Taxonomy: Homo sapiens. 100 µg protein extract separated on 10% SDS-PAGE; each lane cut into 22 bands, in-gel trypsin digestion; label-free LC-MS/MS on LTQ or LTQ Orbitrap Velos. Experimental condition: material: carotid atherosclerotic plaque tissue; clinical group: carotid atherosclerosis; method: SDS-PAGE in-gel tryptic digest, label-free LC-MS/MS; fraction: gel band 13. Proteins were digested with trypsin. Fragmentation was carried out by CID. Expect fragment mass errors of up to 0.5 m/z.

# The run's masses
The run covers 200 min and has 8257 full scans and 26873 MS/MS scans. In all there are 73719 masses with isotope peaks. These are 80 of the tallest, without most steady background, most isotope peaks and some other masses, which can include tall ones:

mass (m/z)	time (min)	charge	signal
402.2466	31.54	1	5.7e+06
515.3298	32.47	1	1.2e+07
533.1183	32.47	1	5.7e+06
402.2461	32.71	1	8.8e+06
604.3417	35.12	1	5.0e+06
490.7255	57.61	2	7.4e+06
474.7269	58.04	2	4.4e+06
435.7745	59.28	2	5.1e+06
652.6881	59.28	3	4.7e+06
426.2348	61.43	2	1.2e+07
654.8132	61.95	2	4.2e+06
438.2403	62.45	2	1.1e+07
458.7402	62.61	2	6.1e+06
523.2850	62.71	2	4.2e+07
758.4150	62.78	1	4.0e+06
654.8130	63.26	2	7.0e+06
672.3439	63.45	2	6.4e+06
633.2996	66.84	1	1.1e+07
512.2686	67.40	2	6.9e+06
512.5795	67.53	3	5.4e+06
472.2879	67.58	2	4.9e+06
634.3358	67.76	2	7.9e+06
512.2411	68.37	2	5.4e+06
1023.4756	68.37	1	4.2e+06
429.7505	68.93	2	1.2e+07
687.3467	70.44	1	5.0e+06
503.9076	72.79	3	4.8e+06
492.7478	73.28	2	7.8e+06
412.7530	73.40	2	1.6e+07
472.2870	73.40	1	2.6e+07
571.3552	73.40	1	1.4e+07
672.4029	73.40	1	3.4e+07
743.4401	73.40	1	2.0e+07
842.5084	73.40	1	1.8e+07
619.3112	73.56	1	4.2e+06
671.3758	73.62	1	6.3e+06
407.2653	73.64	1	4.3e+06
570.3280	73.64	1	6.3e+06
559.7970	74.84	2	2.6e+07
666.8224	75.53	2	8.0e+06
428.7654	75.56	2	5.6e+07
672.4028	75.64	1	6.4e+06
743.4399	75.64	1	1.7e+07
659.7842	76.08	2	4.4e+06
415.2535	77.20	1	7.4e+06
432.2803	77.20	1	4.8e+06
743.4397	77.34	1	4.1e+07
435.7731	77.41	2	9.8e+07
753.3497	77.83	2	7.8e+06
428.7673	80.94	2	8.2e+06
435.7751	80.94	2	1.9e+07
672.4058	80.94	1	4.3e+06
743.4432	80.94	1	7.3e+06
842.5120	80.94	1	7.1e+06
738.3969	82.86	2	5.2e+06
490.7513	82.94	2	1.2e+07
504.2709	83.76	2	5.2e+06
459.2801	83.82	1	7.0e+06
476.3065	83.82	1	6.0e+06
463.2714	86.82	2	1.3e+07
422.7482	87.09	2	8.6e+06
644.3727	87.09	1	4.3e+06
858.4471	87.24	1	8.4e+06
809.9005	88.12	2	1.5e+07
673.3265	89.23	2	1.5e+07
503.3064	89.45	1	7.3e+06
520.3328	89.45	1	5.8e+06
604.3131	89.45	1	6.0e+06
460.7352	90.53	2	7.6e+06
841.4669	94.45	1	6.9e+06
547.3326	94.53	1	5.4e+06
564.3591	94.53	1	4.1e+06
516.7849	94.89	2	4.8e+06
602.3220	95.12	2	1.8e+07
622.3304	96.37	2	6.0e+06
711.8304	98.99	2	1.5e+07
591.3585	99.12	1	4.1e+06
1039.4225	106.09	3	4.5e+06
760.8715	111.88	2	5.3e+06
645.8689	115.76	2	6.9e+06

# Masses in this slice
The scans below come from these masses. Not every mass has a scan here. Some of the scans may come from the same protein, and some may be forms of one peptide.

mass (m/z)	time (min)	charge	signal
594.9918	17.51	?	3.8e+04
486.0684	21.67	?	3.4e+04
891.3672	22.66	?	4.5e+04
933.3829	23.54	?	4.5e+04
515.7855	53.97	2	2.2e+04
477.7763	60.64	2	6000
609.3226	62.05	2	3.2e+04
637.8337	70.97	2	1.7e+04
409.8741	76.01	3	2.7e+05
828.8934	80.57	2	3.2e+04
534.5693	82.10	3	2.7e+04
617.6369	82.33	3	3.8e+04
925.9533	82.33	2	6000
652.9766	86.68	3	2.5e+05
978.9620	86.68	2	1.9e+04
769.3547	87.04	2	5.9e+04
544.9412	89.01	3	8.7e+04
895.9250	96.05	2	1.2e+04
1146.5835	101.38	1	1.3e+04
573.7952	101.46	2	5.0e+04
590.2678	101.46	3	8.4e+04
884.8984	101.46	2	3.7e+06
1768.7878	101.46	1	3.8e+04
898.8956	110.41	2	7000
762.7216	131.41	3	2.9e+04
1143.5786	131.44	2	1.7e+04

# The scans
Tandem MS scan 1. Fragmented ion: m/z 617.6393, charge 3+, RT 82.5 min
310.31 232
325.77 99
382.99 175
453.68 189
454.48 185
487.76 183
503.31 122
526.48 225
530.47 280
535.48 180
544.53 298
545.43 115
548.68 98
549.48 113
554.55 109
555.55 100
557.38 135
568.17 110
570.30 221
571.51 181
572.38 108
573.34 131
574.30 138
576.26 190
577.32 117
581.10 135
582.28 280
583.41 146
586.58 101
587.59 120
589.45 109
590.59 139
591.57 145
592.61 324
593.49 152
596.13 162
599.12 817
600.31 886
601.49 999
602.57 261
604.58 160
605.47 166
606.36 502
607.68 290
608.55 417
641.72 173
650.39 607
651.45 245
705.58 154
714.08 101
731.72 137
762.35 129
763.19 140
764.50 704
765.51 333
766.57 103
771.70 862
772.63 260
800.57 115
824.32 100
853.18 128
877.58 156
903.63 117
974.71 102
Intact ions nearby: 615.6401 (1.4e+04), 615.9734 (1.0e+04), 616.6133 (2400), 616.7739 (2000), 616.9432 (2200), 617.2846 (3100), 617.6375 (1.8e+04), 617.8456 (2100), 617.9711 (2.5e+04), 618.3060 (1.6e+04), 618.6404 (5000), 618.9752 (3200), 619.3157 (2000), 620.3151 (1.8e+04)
Fragment matches:
310.31: y2
487.76: b9^2+
526.48: y8^2+
544.53: b10^2+
570.30: b6
592.61: b11-H2O^2+
601.49: b11^2+
650.39: y5
651.45: y5 isotope
714.08: b13^2+
764.50: y6
765.51: y6 isotope
771.70: b14^2+
800.57: b8
853.18: b15^2+
877.58: y7
Plausible peptides:
- AKELGATEC(pam)INPQDYK (prob. 90%)
From: All-trans-retinol dehydrogenase [NAD(+)] ADH1B (ADH1B, P00325) (or a close relative)

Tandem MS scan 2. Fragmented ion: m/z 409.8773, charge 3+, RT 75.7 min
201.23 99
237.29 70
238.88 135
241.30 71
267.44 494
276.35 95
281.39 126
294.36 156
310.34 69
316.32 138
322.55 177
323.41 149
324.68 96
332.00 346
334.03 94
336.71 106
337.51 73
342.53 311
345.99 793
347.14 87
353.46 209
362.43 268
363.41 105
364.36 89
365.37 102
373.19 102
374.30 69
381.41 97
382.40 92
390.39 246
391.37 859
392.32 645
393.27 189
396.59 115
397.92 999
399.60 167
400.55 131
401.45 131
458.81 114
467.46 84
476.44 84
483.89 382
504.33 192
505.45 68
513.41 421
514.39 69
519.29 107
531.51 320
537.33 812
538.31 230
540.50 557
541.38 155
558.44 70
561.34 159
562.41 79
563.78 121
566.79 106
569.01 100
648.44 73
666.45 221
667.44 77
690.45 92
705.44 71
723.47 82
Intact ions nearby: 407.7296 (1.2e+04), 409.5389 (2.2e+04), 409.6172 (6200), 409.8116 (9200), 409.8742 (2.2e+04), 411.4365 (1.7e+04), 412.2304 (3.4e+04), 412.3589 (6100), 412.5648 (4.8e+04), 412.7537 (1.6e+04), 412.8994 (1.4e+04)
Fragment matches:
281.39: b4^2+
294.36: y2
345.99: b5^2+
391.37: y3
561.34: b4
562.41: b4 isotope
690.45: b5
Plausible peptides:
- RLQYEM(ox)PFK (prob. 80%)
- FKDLGEENFK as its M+1 isotope (prob. 5%)
From: Interleukin-1 receptor accessory protein-like 1 (IL1RAPL1, Q9NZN1), if the peptide is right

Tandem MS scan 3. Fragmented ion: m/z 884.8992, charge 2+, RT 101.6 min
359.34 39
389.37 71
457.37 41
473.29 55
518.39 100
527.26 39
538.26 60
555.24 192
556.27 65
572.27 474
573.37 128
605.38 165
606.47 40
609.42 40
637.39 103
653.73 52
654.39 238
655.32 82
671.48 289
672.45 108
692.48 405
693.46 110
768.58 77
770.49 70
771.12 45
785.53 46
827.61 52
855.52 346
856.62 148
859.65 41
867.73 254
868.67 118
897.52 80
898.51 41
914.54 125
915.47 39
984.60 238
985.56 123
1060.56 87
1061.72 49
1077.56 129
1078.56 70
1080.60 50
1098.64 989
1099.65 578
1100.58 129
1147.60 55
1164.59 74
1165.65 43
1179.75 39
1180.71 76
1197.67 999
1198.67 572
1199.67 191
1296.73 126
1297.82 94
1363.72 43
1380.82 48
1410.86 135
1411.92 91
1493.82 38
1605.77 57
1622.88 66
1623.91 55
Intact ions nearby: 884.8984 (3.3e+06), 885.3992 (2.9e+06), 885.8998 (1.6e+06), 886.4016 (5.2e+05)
Fragment matches:
359.34: b3
389.37: y3
473.29: b4
518.39: y4
555.24: b5-NH3
556.27: b5-NH3 isotope
572.27: b5
573.37: b5 isotope
605.38: y5
606.47: y5 isotope
654.39: b6-NH3
655.32: b6-NH3 isotope
671.48: b6
672.45: b6 isotope
692.48: y6
693.46: y6 isotope
770.49: y13^2+
785.53: b7
827.61: y14^2+
855.52: y7
856.62: y7 isotope
897.52: b8-NH3
898.51: b8-NH3 isotope
914.54: b8
915.47: b8 isotope
984.60: y8
985.56: y8 isotope
1060.56: b9-NH3
1061.72: b9-NH3 isotope
1077.56: b9
1078.56: b9 isotope
1080.60: y9-H2O
1098.64: y9
1099.65: y9 isotope
1147.60: b10-NH3
1164.59: b10
1165.65: b10 isotope
1179.75: y10-H2O
1180.71: y10-NH3
1197.67: y10
1198.67: y10 isotope
1296.73: y11
1297.82: y11 isotope
1363.72: b12-NH3
1380.82: b12
1410.86: y12
1411.92: y12 isotope
1493.82: b13
1605.77: b14-NH3
1622.88: b14
1623.91: b14 isotope
Plausible peptides:
- DNENVVNEYSSELEK (prob. 99%)
From: Fibrinogen beta chain (FGB, P02675)

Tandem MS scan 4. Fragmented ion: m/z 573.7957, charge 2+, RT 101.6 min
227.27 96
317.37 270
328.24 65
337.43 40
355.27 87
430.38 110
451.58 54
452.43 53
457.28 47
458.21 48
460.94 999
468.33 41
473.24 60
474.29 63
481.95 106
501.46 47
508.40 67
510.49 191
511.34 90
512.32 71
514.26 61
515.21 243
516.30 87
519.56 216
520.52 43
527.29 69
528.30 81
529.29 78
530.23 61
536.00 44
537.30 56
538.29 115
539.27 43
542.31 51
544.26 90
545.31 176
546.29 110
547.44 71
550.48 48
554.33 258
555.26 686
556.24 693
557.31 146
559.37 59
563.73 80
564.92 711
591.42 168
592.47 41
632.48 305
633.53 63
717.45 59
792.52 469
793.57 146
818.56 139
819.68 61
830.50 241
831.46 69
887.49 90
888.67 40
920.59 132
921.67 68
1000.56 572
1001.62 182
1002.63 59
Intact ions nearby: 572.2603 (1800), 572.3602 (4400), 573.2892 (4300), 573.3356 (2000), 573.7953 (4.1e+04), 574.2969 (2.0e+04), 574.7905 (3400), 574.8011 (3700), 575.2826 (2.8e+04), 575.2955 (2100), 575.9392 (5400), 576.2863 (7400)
Fragment matches:
227.27: b2
317.37: y3
337.43: b3-H2O
355.27: b3
430.38: y4
460.94: y8^2+
510.49: y9^2+
515.21: b4
516.30: b4 isotope
545.31: y5
564.92: parent-H2O^2+
632.48: y6
633.53: y6 isotope
717.45: b6
792.52: y7
793.57: y7 isotope
830.50: b7
831.46: b7 isotope
887.49: b8
888.67: b8 isotope
920.59: y8
921.67: y8 isotope
1000.56: b9
Plausible peptides:
- (fo)-VVQC(cam)SDLGLK (prob. 90%)
From: Biglycan (BGN, P21810)

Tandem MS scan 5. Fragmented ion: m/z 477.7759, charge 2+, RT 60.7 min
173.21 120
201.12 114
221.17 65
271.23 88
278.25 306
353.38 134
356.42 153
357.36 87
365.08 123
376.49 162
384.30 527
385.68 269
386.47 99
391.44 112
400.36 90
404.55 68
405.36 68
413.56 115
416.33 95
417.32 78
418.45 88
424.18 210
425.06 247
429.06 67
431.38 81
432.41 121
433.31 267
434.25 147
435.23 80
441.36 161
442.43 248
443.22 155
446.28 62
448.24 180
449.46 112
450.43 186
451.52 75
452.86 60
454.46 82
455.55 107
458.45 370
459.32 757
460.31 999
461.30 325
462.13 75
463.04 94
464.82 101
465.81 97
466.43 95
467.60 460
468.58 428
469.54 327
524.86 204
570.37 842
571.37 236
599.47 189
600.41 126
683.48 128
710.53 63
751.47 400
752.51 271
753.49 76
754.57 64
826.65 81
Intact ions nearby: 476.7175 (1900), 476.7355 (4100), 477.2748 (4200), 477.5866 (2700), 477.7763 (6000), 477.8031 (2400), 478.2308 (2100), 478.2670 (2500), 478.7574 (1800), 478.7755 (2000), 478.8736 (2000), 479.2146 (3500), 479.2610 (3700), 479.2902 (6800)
Fragment matches:
442.43: y4
570.37: y5 or b5
683.48: y6 or b6
Plausible peptides:
- RDIQGLPR (prob. 45%)
- another sequence or form (prob. 55%)
From: EH domain-containing protein 2 (EHD2, Q9NZN4), if the peptide is right

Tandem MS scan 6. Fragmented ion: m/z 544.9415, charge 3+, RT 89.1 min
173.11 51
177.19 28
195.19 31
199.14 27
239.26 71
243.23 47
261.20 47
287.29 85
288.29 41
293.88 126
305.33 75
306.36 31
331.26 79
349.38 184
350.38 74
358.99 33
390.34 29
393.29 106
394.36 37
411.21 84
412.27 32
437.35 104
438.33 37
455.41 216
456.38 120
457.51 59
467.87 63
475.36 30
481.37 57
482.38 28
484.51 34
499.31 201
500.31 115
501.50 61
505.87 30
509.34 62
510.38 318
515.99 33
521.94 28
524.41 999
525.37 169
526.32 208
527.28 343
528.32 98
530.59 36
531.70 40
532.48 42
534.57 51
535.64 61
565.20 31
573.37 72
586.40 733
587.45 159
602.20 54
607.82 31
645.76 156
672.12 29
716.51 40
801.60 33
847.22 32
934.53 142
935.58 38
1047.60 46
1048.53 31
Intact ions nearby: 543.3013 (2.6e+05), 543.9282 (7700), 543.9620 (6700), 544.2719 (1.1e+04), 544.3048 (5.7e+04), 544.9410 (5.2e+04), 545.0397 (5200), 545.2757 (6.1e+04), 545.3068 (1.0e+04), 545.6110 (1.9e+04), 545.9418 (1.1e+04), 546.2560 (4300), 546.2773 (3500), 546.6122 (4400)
Fragment matches:
199.14: b2
287.29: b5^2+
293.88: y6^2+
390.34: y4
467.87: b8^2+
524.41: b9^2+
573.37: b5
586.40: y6
587.45: y6 isotope
934.53: b8
935.58: b8 isotope
1047.60: b9
1048.53: b9 isotope
Plausible peptides:
- TPC(pam)TVSC(cam)NIPVVSGK (prob. 40%)
- another sequence or form (prob. 60%)
From: Fibrinogen beta chain (FGB, P02675), if the peptide is right

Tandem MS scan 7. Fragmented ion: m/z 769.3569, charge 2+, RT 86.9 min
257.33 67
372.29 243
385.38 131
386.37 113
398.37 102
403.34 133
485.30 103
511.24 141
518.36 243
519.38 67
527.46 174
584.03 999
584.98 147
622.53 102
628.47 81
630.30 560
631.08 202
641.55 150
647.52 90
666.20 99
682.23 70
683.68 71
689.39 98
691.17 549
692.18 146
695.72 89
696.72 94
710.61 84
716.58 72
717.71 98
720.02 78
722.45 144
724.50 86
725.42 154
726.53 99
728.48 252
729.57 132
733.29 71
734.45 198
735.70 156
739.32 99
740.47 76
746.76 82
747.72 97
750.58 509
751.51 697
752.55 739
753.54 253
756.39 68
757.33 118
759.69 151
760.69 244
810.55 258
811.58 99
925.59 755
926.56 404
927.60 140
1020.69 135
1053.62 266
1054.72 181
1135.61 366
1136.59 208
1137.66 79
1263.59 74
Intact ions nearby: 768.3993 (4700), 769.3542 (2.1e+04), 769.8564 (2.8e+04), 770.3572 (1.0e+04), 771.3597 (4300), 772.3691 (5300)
Fragment matches:
372.29: b3
385.38: y3-H2O
403.34: y3
485.30: b4
518.36: y4
519.38: y4 isotope
527.46: y8^2+
584.03: y9^2+
641.55: y10^2+
647.52: y5
691.17: y11^2+
728.48: b6
729.57: b6 isotope
760.69: parent-H2O^2+
810.55: y6
811.58: y6 isotope
925.59: y7
926.56: y7 isotope
1020.69: b8
1053.62: y8
1054.72: y8 isotope
1135.61: b9
1136.59: b9 isotope
1263.59: b10
Plausible peptides:
- (fo)-EVDLKDYEDQQK (prob. 90%)
From: Fibrinogen alpha chain (FGA, P02671)

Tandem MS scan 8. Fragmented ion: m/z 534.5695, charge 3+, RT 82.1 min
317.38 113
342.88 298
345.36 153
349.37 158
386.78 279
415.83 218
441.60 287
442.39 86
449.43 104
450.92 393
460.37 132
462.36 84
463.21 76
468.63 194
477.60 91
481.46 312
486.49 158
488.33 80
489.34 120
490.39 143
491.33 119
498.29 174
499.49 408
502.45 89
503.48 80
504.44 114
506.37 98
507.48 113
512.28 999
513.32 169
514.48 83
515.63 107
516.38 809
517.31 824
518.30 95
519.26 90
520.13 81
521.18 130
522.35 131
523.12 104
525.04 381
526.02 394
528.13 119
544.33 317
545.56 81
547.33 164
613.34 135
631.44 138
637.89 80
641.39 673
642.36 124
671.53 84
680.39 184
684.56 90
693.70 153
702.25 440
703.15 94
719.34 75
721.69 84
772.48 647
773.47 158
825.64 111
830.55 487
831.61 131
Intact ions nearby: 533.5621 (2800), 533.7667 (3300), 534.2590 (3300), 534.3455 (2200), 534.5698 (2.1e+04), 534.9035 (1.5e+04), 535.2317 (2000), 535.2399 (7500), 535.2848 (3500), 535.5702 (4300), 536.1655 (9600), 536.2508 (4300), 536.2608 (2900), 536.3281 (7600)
Fragment matches:
349.37: y2
415.83: b8^2+
450.92: y6^2+
481.46: b9^2+
486.49: y7^2+
512.28: y3
513.32: y3 isotope
544.33: b5
631.44: b6
641.39: y4
642.36: y4 isotope
680.39: y11^2+
702.25: b7
703.15: b7 isotope
772.48: y5
773.47: y5 isotope
830.55: b8
831.61: b8 isotope
Plausible peptides:
- LESDVSAQMEYC(pam)R (prob. 75%)
- another sequence or form (prob. 25%)
From: Fibrinogen beta chain (FGB, P02675), if the peptide is right

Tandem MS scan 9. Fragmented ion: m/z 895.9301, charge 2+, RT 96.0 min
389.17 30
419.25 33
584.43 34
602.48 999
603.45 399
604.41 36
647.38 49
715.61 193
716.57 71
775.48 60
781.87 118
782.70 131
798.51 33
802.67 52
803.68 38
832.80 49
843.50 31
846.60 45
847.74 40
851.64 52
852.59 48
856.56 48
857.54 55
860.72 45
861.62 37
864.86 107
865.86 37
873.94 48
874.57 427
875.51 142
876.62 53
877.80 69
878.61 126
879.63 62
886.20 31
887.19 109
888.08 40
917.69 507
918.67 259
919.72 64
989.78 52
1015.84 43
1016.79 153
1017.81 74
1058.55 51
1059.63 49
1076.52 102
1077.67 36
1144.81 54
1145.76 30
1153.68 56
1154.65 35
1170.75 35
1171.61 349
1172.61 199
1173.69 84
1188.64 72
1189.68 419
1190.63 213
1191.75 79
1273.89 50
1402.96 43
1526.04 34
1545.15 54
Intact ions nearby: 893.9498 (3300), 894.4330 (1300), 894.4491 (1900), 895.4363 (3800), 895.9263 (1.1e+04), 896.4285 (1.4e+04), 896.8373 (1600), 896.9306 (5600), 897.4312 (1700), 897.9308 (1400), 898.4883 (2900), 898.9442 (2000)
Fragment matches:
715.61: y6
716.57: y6 isotope
802.67: y7
856.56: b6-H2O
874.57: b6
875.51: b6 isotope
887.19: parent-H2O^2+
917.69: y8
918.67: y8 isotope
1058.55: b8-H2O
1076.52: b8
1077.67: b8 isotope
Plausible peptides:
- HC(cam)EC(cam)TWDSKLILTK (prob. 30%)
- DIC(cam)EEQVNSLPGSITK as its M+1 isotope (prob. 30%)
- another sequence or form (prob. 40%)
From: Putative uncharacterized protein C7orf78 (C7orf78, A0A1B0GVB3), if the peptide is right

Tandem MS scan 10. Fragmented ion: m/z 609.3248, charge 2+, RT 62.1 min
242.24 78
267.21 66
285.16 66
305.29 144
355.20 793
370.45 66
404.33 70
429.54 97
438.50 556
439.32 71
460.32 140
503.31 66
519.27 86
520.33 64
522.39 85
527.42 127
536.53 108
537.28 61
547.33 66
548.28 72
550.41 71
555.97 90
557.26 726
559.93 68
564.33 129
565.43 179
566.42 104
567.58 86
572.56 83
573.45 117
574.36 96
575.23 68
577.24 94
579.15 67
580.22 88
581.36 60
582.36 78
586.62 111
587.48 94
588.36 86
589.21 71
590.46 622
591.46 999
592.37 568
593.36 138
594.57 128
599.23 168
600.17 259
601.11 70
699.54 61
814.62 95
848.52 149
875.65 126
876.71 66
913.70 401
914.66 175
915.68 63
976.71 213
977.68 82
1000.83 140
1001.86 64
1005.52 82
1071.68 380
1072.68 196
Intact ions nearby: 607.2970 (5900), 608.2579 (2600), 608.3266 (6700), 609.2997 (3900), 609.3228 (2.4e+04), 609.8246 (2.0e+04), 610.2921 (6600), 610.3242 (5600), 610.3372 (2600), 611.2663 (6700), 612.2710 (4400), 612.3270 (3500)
Fragment matches:
242.24: b2
305.29: y3
370.45: b3
404.33: y4
519.27: y5
536.53: b10^2+
699.54: b6
814.62: b7
848.52: y8
913.70: b8
914.66: b8 isotope
976.71: y9
977.68: y9 isotope
1071.68: b10
1072.68: b10 isotope
Plausible peptides:
- IQKLESDVSAQ (prob. 98%)
From: Fibrinogen beta chain (FGB, P02675)

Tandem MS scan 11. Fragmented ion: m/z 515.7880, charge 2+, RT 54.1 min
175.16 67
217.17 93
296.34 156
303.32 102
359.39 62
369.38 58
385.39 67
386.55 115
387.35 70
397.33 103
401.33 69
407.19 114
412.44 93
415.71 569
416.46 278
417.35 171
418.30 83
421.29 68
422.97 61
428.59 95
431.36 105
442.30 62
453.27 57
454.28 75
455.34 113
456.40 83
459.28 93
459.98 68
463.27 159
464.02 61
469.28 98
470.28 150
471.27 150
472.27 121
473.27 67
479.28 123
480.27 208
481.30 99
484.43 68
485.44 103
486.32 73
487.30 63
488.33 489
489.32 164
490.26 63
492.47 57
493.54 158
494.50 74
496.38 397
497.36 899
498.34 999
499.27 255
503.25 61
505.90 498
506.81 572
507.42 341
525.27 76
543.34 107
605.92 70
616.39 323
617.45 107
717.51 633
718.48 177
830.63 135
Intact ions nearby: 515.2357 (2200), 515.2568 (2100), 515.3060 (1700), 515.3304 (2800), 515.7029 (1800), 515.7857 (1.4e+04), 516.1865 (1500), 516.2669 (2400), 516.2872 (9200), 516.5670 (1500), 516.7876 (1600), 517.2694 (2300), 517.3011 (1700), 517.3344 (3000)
Fragment matches:
175.16: y1
296.34: b3-H2O
303.32: y2
359.39: y6^2+
397.33: b4-H2O
431.36: y3
471.27: y4-NH3
488.33: y4
489.32: y4 isotope
506.81: parent-H2O^2+
543.34: b5
616.39: y5
617.45: y5 isotope
717.51: y6
718.48: y6 isotope
830.63: y7
Plausible peptides:
- LSITQGQQR (prob. 99%)
From: Isoform 3 of Paired immunoglobulin-like type 2 receptor alpha (PILRA, Q9UKJ1-3)

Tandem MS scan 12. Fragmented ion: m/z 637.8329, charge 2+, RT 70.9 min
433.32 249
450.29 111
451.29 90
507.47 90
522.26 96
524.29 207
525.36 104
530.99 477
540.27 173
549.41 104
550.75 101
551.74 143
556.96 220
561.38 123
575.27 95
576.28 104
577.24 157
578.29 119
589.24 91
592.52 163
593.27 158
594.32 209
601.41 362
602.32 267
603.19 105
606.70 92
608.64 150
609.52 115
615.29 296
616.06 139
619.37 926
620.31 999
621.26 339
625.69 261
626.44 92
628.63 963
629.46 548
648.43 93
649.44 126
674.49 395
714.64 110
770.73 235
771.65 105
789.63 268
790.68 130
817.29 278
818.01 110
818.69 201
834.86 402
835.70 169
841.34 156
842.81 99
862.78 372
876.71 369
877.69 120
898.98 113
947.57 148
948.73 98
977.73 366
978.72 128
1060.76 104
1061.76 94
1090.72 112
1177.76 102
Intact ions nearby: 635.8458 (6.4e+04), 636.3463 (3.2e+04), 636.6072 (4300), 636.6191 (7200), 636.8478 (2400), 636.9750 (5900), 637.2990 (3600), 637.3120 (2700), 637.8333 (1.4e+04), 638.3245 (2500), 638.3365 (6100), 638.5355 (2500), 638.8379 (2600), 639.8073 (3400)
Fragment matches:
433.32: y4
561.38: y5
601.41: b6
628.63: parent-H2O^2+
674.49: y6
714.64: b7
789.63: y7
790.68: y7 isotope
876.71: y8
877.69: y8 isotope
977.73: y9
978.72: y9 isotope
1090.72: y10
1177.76: y11
Plausible peptides:
- PSLTSDLQAQSK (prob. 99%)
From: Vitronectin (VTN, P04004)

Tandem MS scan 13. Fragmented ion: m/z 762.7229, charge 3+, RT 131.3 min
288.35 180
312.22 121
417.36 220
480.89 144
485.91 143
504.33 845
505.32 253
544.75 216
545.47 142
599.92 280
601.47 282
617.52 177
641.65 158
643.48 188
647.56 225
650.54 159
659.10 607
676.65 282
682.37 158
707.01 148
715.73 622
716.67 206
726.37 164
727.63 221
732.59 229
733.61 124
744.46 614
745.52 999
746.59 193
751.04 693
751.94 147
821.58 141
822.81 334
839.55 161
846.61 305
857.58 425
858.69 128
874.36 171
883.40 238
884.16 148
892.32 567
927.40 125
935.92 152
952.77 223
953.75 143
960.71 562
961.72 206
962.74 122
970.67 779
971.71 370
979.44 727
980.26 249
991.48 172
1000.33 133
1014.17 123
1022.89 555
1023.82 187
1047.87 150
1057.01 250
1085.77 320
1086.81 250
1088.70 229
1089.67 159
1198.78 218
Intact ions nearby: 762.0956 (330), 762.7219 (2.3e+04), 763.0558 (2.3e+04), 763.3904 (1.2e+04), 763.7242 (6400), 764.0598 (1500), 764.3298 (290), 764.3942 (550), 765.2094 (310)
Fragment matches:
288.35: y2
417.36: y3
480.89: y8^2+
504.33: y4
505.32: y4 isotope
599.92: b11^2+
601.47: y10^2+
617.52: y5
643.48: b6
659.10: y11^2+
715.73: y12^2+
732.59: y6
733.61: y6 isotope
744.46: b7
822.81: y14^2+
839.55: b8-H2O
846.61: y7
857.58: b8
858.69: b8 isotope
892.32: b16^2+
935.92: b17^2+
960.71: y8
961.72: y8 isotope
970.67: b9
971.71: b9 isotope
979.44: y17^2+
1000.33: b18^2+
1022.89: y18^2+
1047.87: b19-H2O^2+
1057.01: b19^2+
1085.77: b10
1086.81: b10 isotope
1088.70: y9
1089.67: y9 isotope
1198.78: b11
Plausible peptides:
- EISPDTTLLDLQNNDISELR (prob. 99%)
From: Biglycan (BGN, P21810)

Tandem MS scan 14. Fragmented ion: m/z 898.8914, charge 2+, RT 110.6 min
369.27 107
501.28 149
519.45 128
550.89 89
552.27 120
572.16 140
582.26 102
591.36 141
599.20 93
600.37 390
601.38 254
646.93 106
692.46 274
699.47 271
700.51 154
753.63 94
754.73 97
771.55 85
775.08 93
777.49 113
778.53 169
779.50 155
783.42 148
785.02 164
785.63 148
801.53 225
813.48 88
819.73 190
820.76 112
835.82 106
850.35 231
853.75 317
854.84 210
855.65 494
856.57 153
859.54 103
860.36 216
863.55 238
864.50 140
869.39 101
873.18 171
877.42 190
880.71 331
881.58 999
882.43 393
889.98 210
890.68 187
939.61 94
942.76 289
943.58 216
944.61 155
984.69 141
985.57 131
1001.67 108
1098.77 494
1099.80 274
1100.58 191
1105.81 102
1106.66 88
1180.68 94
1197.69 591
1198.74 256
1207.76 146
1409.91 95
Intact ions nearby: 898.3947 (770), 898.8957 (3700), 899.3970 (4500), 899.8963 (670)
Fragment matches:
369.27: b3-H2O
501.28: b4
600.37: b5
692.46: y6
699.47: b6
700.51: b6 isotope
813.48: b7
855.65: y7
856.57: y7 isotope
889.98: parent-H2O^2+
984.69: y8
1098.77: y9
1099.80: y9 isotope
1180.68: y10-NH3
1197.69: y10
1198.74: y10 isotope
Plausible peptides:
- (fo)-DNENVVNEYSSELEK (prob. 35%)
- another sequence or form (prob. 65%)
From: Fibrinogen beta chain (FGB, P02675), if the peptide is right

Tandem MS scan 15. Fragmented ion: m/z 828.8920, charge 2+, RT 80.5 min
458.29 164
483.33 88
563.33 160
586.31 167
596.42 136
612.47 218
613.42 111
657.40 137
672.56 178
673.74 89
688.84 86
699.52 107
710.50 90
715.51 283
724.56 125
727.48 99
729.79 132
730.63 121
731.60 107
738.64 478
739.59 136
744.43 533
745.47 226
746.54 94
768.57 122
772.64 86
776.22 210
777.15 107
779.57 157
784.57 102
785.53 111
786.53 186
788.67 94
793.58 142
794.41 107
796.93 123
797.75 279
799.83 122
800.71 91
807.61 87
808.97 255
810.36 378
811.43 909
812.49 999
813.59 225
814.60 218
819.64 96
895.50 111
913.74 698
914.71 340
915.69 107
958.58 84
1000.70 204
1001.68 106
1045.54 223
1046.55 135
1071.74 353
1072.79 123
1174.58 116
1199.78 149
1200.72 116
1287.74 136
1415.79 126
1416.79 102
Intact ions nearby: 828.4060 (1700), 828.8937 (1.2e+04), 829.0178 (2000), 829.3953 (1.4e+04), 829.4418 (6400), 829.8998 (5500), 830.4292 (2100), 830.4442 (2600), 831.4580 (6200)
Against scan 10, the neutral mass is about 439.13 Da heavier. The peaks in common include that scan's b6, b8 and b10. Moved by the same mass: that scan's y3 to 744.43 (y6 here), y5 to 958.58 (y8 here), y8 to 1287.74 (y11 here), y9 to 1415.79 (y12 here).
Fragment matches:
458.29: y3
483.33: b4
586.31: y4
612.47: b5
613.42: b5 isotope
657.40: y5
699.52: b6
738.64: b13^2+
744.43: y6
745.47: y6 isotope
772.64: y13^2+
786.53: a7
913.74: b8
914.71: b8 isotope
958.58: y8
1000.70: b9
1001.68: b9 isotope
1045.54: y9
1046.55: y9 isotope
1071.74: b10
1072.79: b10 isotope
1174.58: y10
1199.78: b11
1200.72: b11 isotope
1287.74: y11
1415.79: y12
1416.79: y12 isotope
Plausible peptides:
- IQKLESDVSAQM(ox)EY (prob. 99%)
From: Fibrinogen beta chain (FGB, P02675)

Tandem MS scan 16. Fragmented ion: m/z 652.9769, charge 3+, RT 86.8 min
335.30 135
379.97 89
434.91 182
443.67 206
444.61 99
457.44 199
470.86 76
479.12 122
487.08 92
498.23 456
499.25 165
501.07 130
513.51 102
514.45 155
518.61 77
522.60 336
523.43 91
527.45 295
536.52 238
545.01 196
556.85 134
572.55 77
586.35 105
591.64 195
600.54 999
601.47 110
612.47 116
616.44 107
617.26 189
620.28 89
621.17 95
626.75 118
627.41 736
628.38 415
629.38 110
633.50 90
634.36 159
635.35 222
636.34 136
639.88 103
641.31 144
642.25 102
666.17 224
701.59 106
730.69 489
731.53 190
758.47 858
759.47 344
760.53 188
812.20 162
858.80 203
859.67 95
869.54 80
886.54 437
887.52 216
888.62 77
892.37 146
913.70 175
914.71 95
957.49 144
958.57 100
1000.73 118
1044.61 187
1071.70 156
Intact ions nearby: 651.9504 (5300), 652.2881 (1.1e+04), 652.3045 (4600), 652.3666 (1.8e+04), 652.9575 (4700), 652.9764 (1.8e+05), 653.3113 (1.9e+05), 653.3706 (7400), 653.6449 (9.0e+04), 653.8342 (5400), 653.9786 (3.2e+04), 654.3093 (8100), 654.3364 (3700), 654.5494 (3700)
Against scan 10, this peptide measures about 739.27 Da heavier. The peaks in common include scan 10's b10 and b10^2+. Shifted by that mass: scan 10's y3 to 1044.61 (y8 here).
Fragment matches:
335.30: y2
379.97: y5^2+
457.44: b8^2+
498.23: y3
499.25: y3 isotope
501.07: b9^2+
522.60: y8^2+
527.45: b10-H2O^2+
536.52: b10^2+
572.55: y9^2+
591.64: b11-H2O^2+
600.54: b11^2+
612.47: b5
627.41: y4
666.17: b12^2+
730.69: b13^2+
758.47: y5
759.47: y5 isotope
812.20: b14^2+
858.80: y14^2+
869.54: y6-NH3
886.54: y6
887.52: y6 isotope
913.70: b8 or y15-H2O^2+
957.49: y7
958.57: y7 isotope
1000.73: b9
1044.61: y8
1071.70: b10
Plausible peptides:
- IQKLESDVSAQMEYC(cam)R (prob. 99%)
From: Fibrinogen beta chain (FGB, P02675)

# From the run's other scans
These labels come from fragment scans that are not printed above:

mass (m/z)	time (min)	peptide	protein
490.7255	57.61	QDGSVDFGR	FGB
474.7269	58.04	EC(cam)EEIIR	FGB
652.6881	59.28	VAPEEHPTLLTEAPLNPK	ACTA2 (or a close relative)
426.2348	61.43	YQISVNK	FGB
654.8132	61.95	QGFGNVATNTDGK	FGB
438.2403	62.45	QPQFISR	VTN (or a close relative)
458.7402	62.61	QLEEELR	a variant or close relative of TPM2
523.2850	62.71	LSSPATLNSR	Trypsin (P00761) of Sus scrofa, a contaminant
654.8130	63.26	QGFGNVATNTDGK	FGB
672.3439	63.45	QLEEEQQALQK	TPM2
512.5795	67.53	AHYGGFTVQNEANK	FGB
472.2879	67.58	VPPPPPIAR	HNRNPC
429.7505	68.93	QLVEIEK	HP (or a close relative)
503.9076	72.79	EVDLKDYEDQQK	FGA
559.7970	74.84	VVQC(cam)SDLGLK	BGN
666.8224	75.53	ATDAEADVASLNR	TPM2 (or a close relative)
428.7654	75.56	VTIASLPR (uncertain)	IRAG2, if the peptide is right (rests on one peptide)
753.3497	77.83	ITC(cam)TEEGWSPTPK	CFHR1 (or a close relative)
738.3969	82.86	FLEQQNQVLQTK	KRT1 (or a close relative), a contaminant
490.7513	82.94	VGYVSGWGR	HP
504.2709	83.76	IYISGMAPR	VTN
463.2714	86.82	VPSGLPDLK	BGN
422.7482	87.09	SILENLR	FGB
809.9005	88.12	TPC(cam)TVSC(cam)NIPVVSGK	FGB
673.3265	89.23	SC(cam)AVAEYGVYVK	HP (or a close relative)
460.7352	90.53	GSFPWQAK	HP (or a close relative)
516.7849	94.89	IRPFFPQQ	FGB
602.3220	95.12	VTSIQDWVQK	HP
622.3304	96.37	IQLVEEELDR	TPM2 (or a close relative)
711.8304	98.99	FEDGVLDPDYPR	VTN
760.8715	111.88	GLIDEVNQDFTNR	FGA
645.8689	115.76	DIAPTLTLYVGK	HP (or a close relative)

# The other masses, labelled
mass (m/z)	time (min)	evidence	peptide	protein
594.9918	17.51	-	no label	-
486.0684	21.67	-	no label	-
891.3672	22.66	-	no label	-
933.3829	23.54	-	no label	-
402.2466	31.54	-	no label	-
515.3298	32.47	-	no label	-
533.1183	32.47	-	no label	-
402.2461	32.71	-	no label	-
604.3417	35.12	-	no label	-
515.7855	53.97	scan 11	LSITQGQQR	PILRA
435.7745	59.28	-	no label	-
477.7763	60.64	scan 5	RDIQGLPR (only a guess)	EHD2, if the peptide is right
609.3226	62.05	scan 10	IQKLESDVSAQ	FGB
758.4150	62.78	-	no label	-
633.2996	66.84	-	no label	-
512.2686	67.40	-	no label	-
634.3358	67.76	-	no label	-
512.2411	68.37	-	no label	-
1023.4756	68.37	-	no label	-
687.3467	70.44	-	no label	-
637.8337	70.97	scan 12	PSLTSDLQAQSK	VTN
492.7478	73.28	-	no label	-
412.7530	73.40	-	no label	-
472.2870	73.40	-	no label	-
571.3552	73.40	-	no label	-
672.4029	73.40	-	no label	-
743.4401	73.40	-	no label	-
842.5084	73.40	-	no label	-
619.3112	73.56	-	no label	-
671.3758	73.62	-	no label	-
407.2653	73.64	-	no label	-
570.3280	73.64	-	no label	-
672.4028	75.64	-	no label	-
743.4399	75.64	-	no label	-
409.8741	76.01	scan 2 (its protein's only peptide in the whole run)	RLQYEM(ox)PFK (uncertain)	IL1RAPL1, if the peptide is right (rests on one peptide)
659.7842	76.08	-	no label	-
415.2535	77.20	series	likely a PEG-type polymer or detergent, one of a series 44.026 Da apart in neutral mass	-
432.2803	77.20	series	likely a PEG-type polymer or detergent, one of a series 44.026 Da apart in neutral mass	-
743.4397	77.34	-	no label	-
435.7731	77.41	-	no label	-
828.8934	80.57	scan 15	IQKLESDVSAQM(ox)EY	FGB
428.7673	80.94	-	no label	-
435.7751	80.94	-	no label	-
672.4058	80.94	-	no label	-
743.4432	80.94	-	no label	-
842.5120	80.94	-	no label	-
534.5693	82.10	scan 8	LESDVSAQMEYC(pam)R (uncertain)	FGB, if the peptide is right
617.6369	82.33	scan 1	AKELGATEC(pam)INPQDYK	ADH1B (or a close relative)
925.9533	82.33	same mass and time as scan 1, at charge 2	AKELGATEC(pam)INPQDYK	ADH1B (or a close relative)
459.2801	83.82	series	likely a PEG-type polymer or detergent, one of a series 44.026 Da apart in neutral mass	-
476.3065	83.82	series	likely a PEG-type polymer or detergent, one of a series 44.026 Da apart in neutral mass	-
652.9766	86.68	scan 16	IQKLESDVSAQMEYC(cam)R	FGB
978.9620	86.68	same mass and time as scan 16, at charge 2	IQKLESDVSAQMEYC(cam)R	FGB
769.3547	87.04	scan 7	(fo)-EVDLKDYEDQQK	FGA
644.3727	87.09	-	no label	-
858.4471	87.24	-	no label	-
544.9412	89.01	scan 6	TPC(pam)TVSC(cam)NIPVVSGK (only a guess)	FGB, if the peptide is right
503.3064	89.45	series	likely a PEG-type polymer or detergent, one of a series 44.026 Da apart in neutral mass	-
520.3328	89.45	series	likely a PEG-type polymer or detergent, one of a series 44.026 Da apart in neutral mass	-
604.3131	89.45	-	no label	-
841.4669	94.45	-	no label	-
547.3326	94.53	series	likely a PEG-type polymer or detergent, one of a series 44.026 Da apart in neutral mass	-
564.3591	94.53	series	likely a PEG-type polymer or detergent, one of a series 44.026 Da apart in neutral mass	-
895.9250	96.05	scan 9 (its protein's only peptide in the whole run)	HC(cam)EC(cam)TWDSKLILTK (only a guess)	C7orf78, if the peptide is right (rests on one peptide)
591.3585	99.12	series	likely a PEG-type polymer or detergent, one of a series 44.026 Da apart in neutral mass	-
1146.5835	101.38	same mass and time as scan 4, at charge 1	(fo)-VVQC(cam)SDLGLK	BGN
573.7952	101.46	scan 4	(fo)-VVQC(cam)SDLGLK	BGN
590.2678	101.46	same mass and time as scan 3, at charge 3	DNENVVNEYSSELEK	FGB
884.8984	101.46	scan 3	DNENVVNEYSSELEK	FGB
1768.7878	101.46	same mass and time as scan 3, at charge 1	DNENVVNEYSSELEK	FGB
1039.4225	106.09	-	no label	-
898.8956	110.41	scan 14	(fo)-DNENVVNEYSSELEK (only a guess)	FGB, if the peptide is right
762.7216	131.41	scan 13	EISPDTTLLDLQNNDISELR	BGN
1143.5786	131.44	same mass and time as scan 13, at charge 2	EISPDTTLLDLQNNDISELR	BGN

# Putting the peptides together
- Scans 3, 10, 15 and 16: 4 peptides of Fibrinogen beta chain (FGB, P02675). These scans cover residues 164-178 and 209-224 of its 491 residues. Scans 6, 8 and 14 may belong here too.
- Scans 4 and 13: 2 peptides of Biglycan (BGN, P21810). These scans cover residues 73-82 and 87-106 of its 368 residues.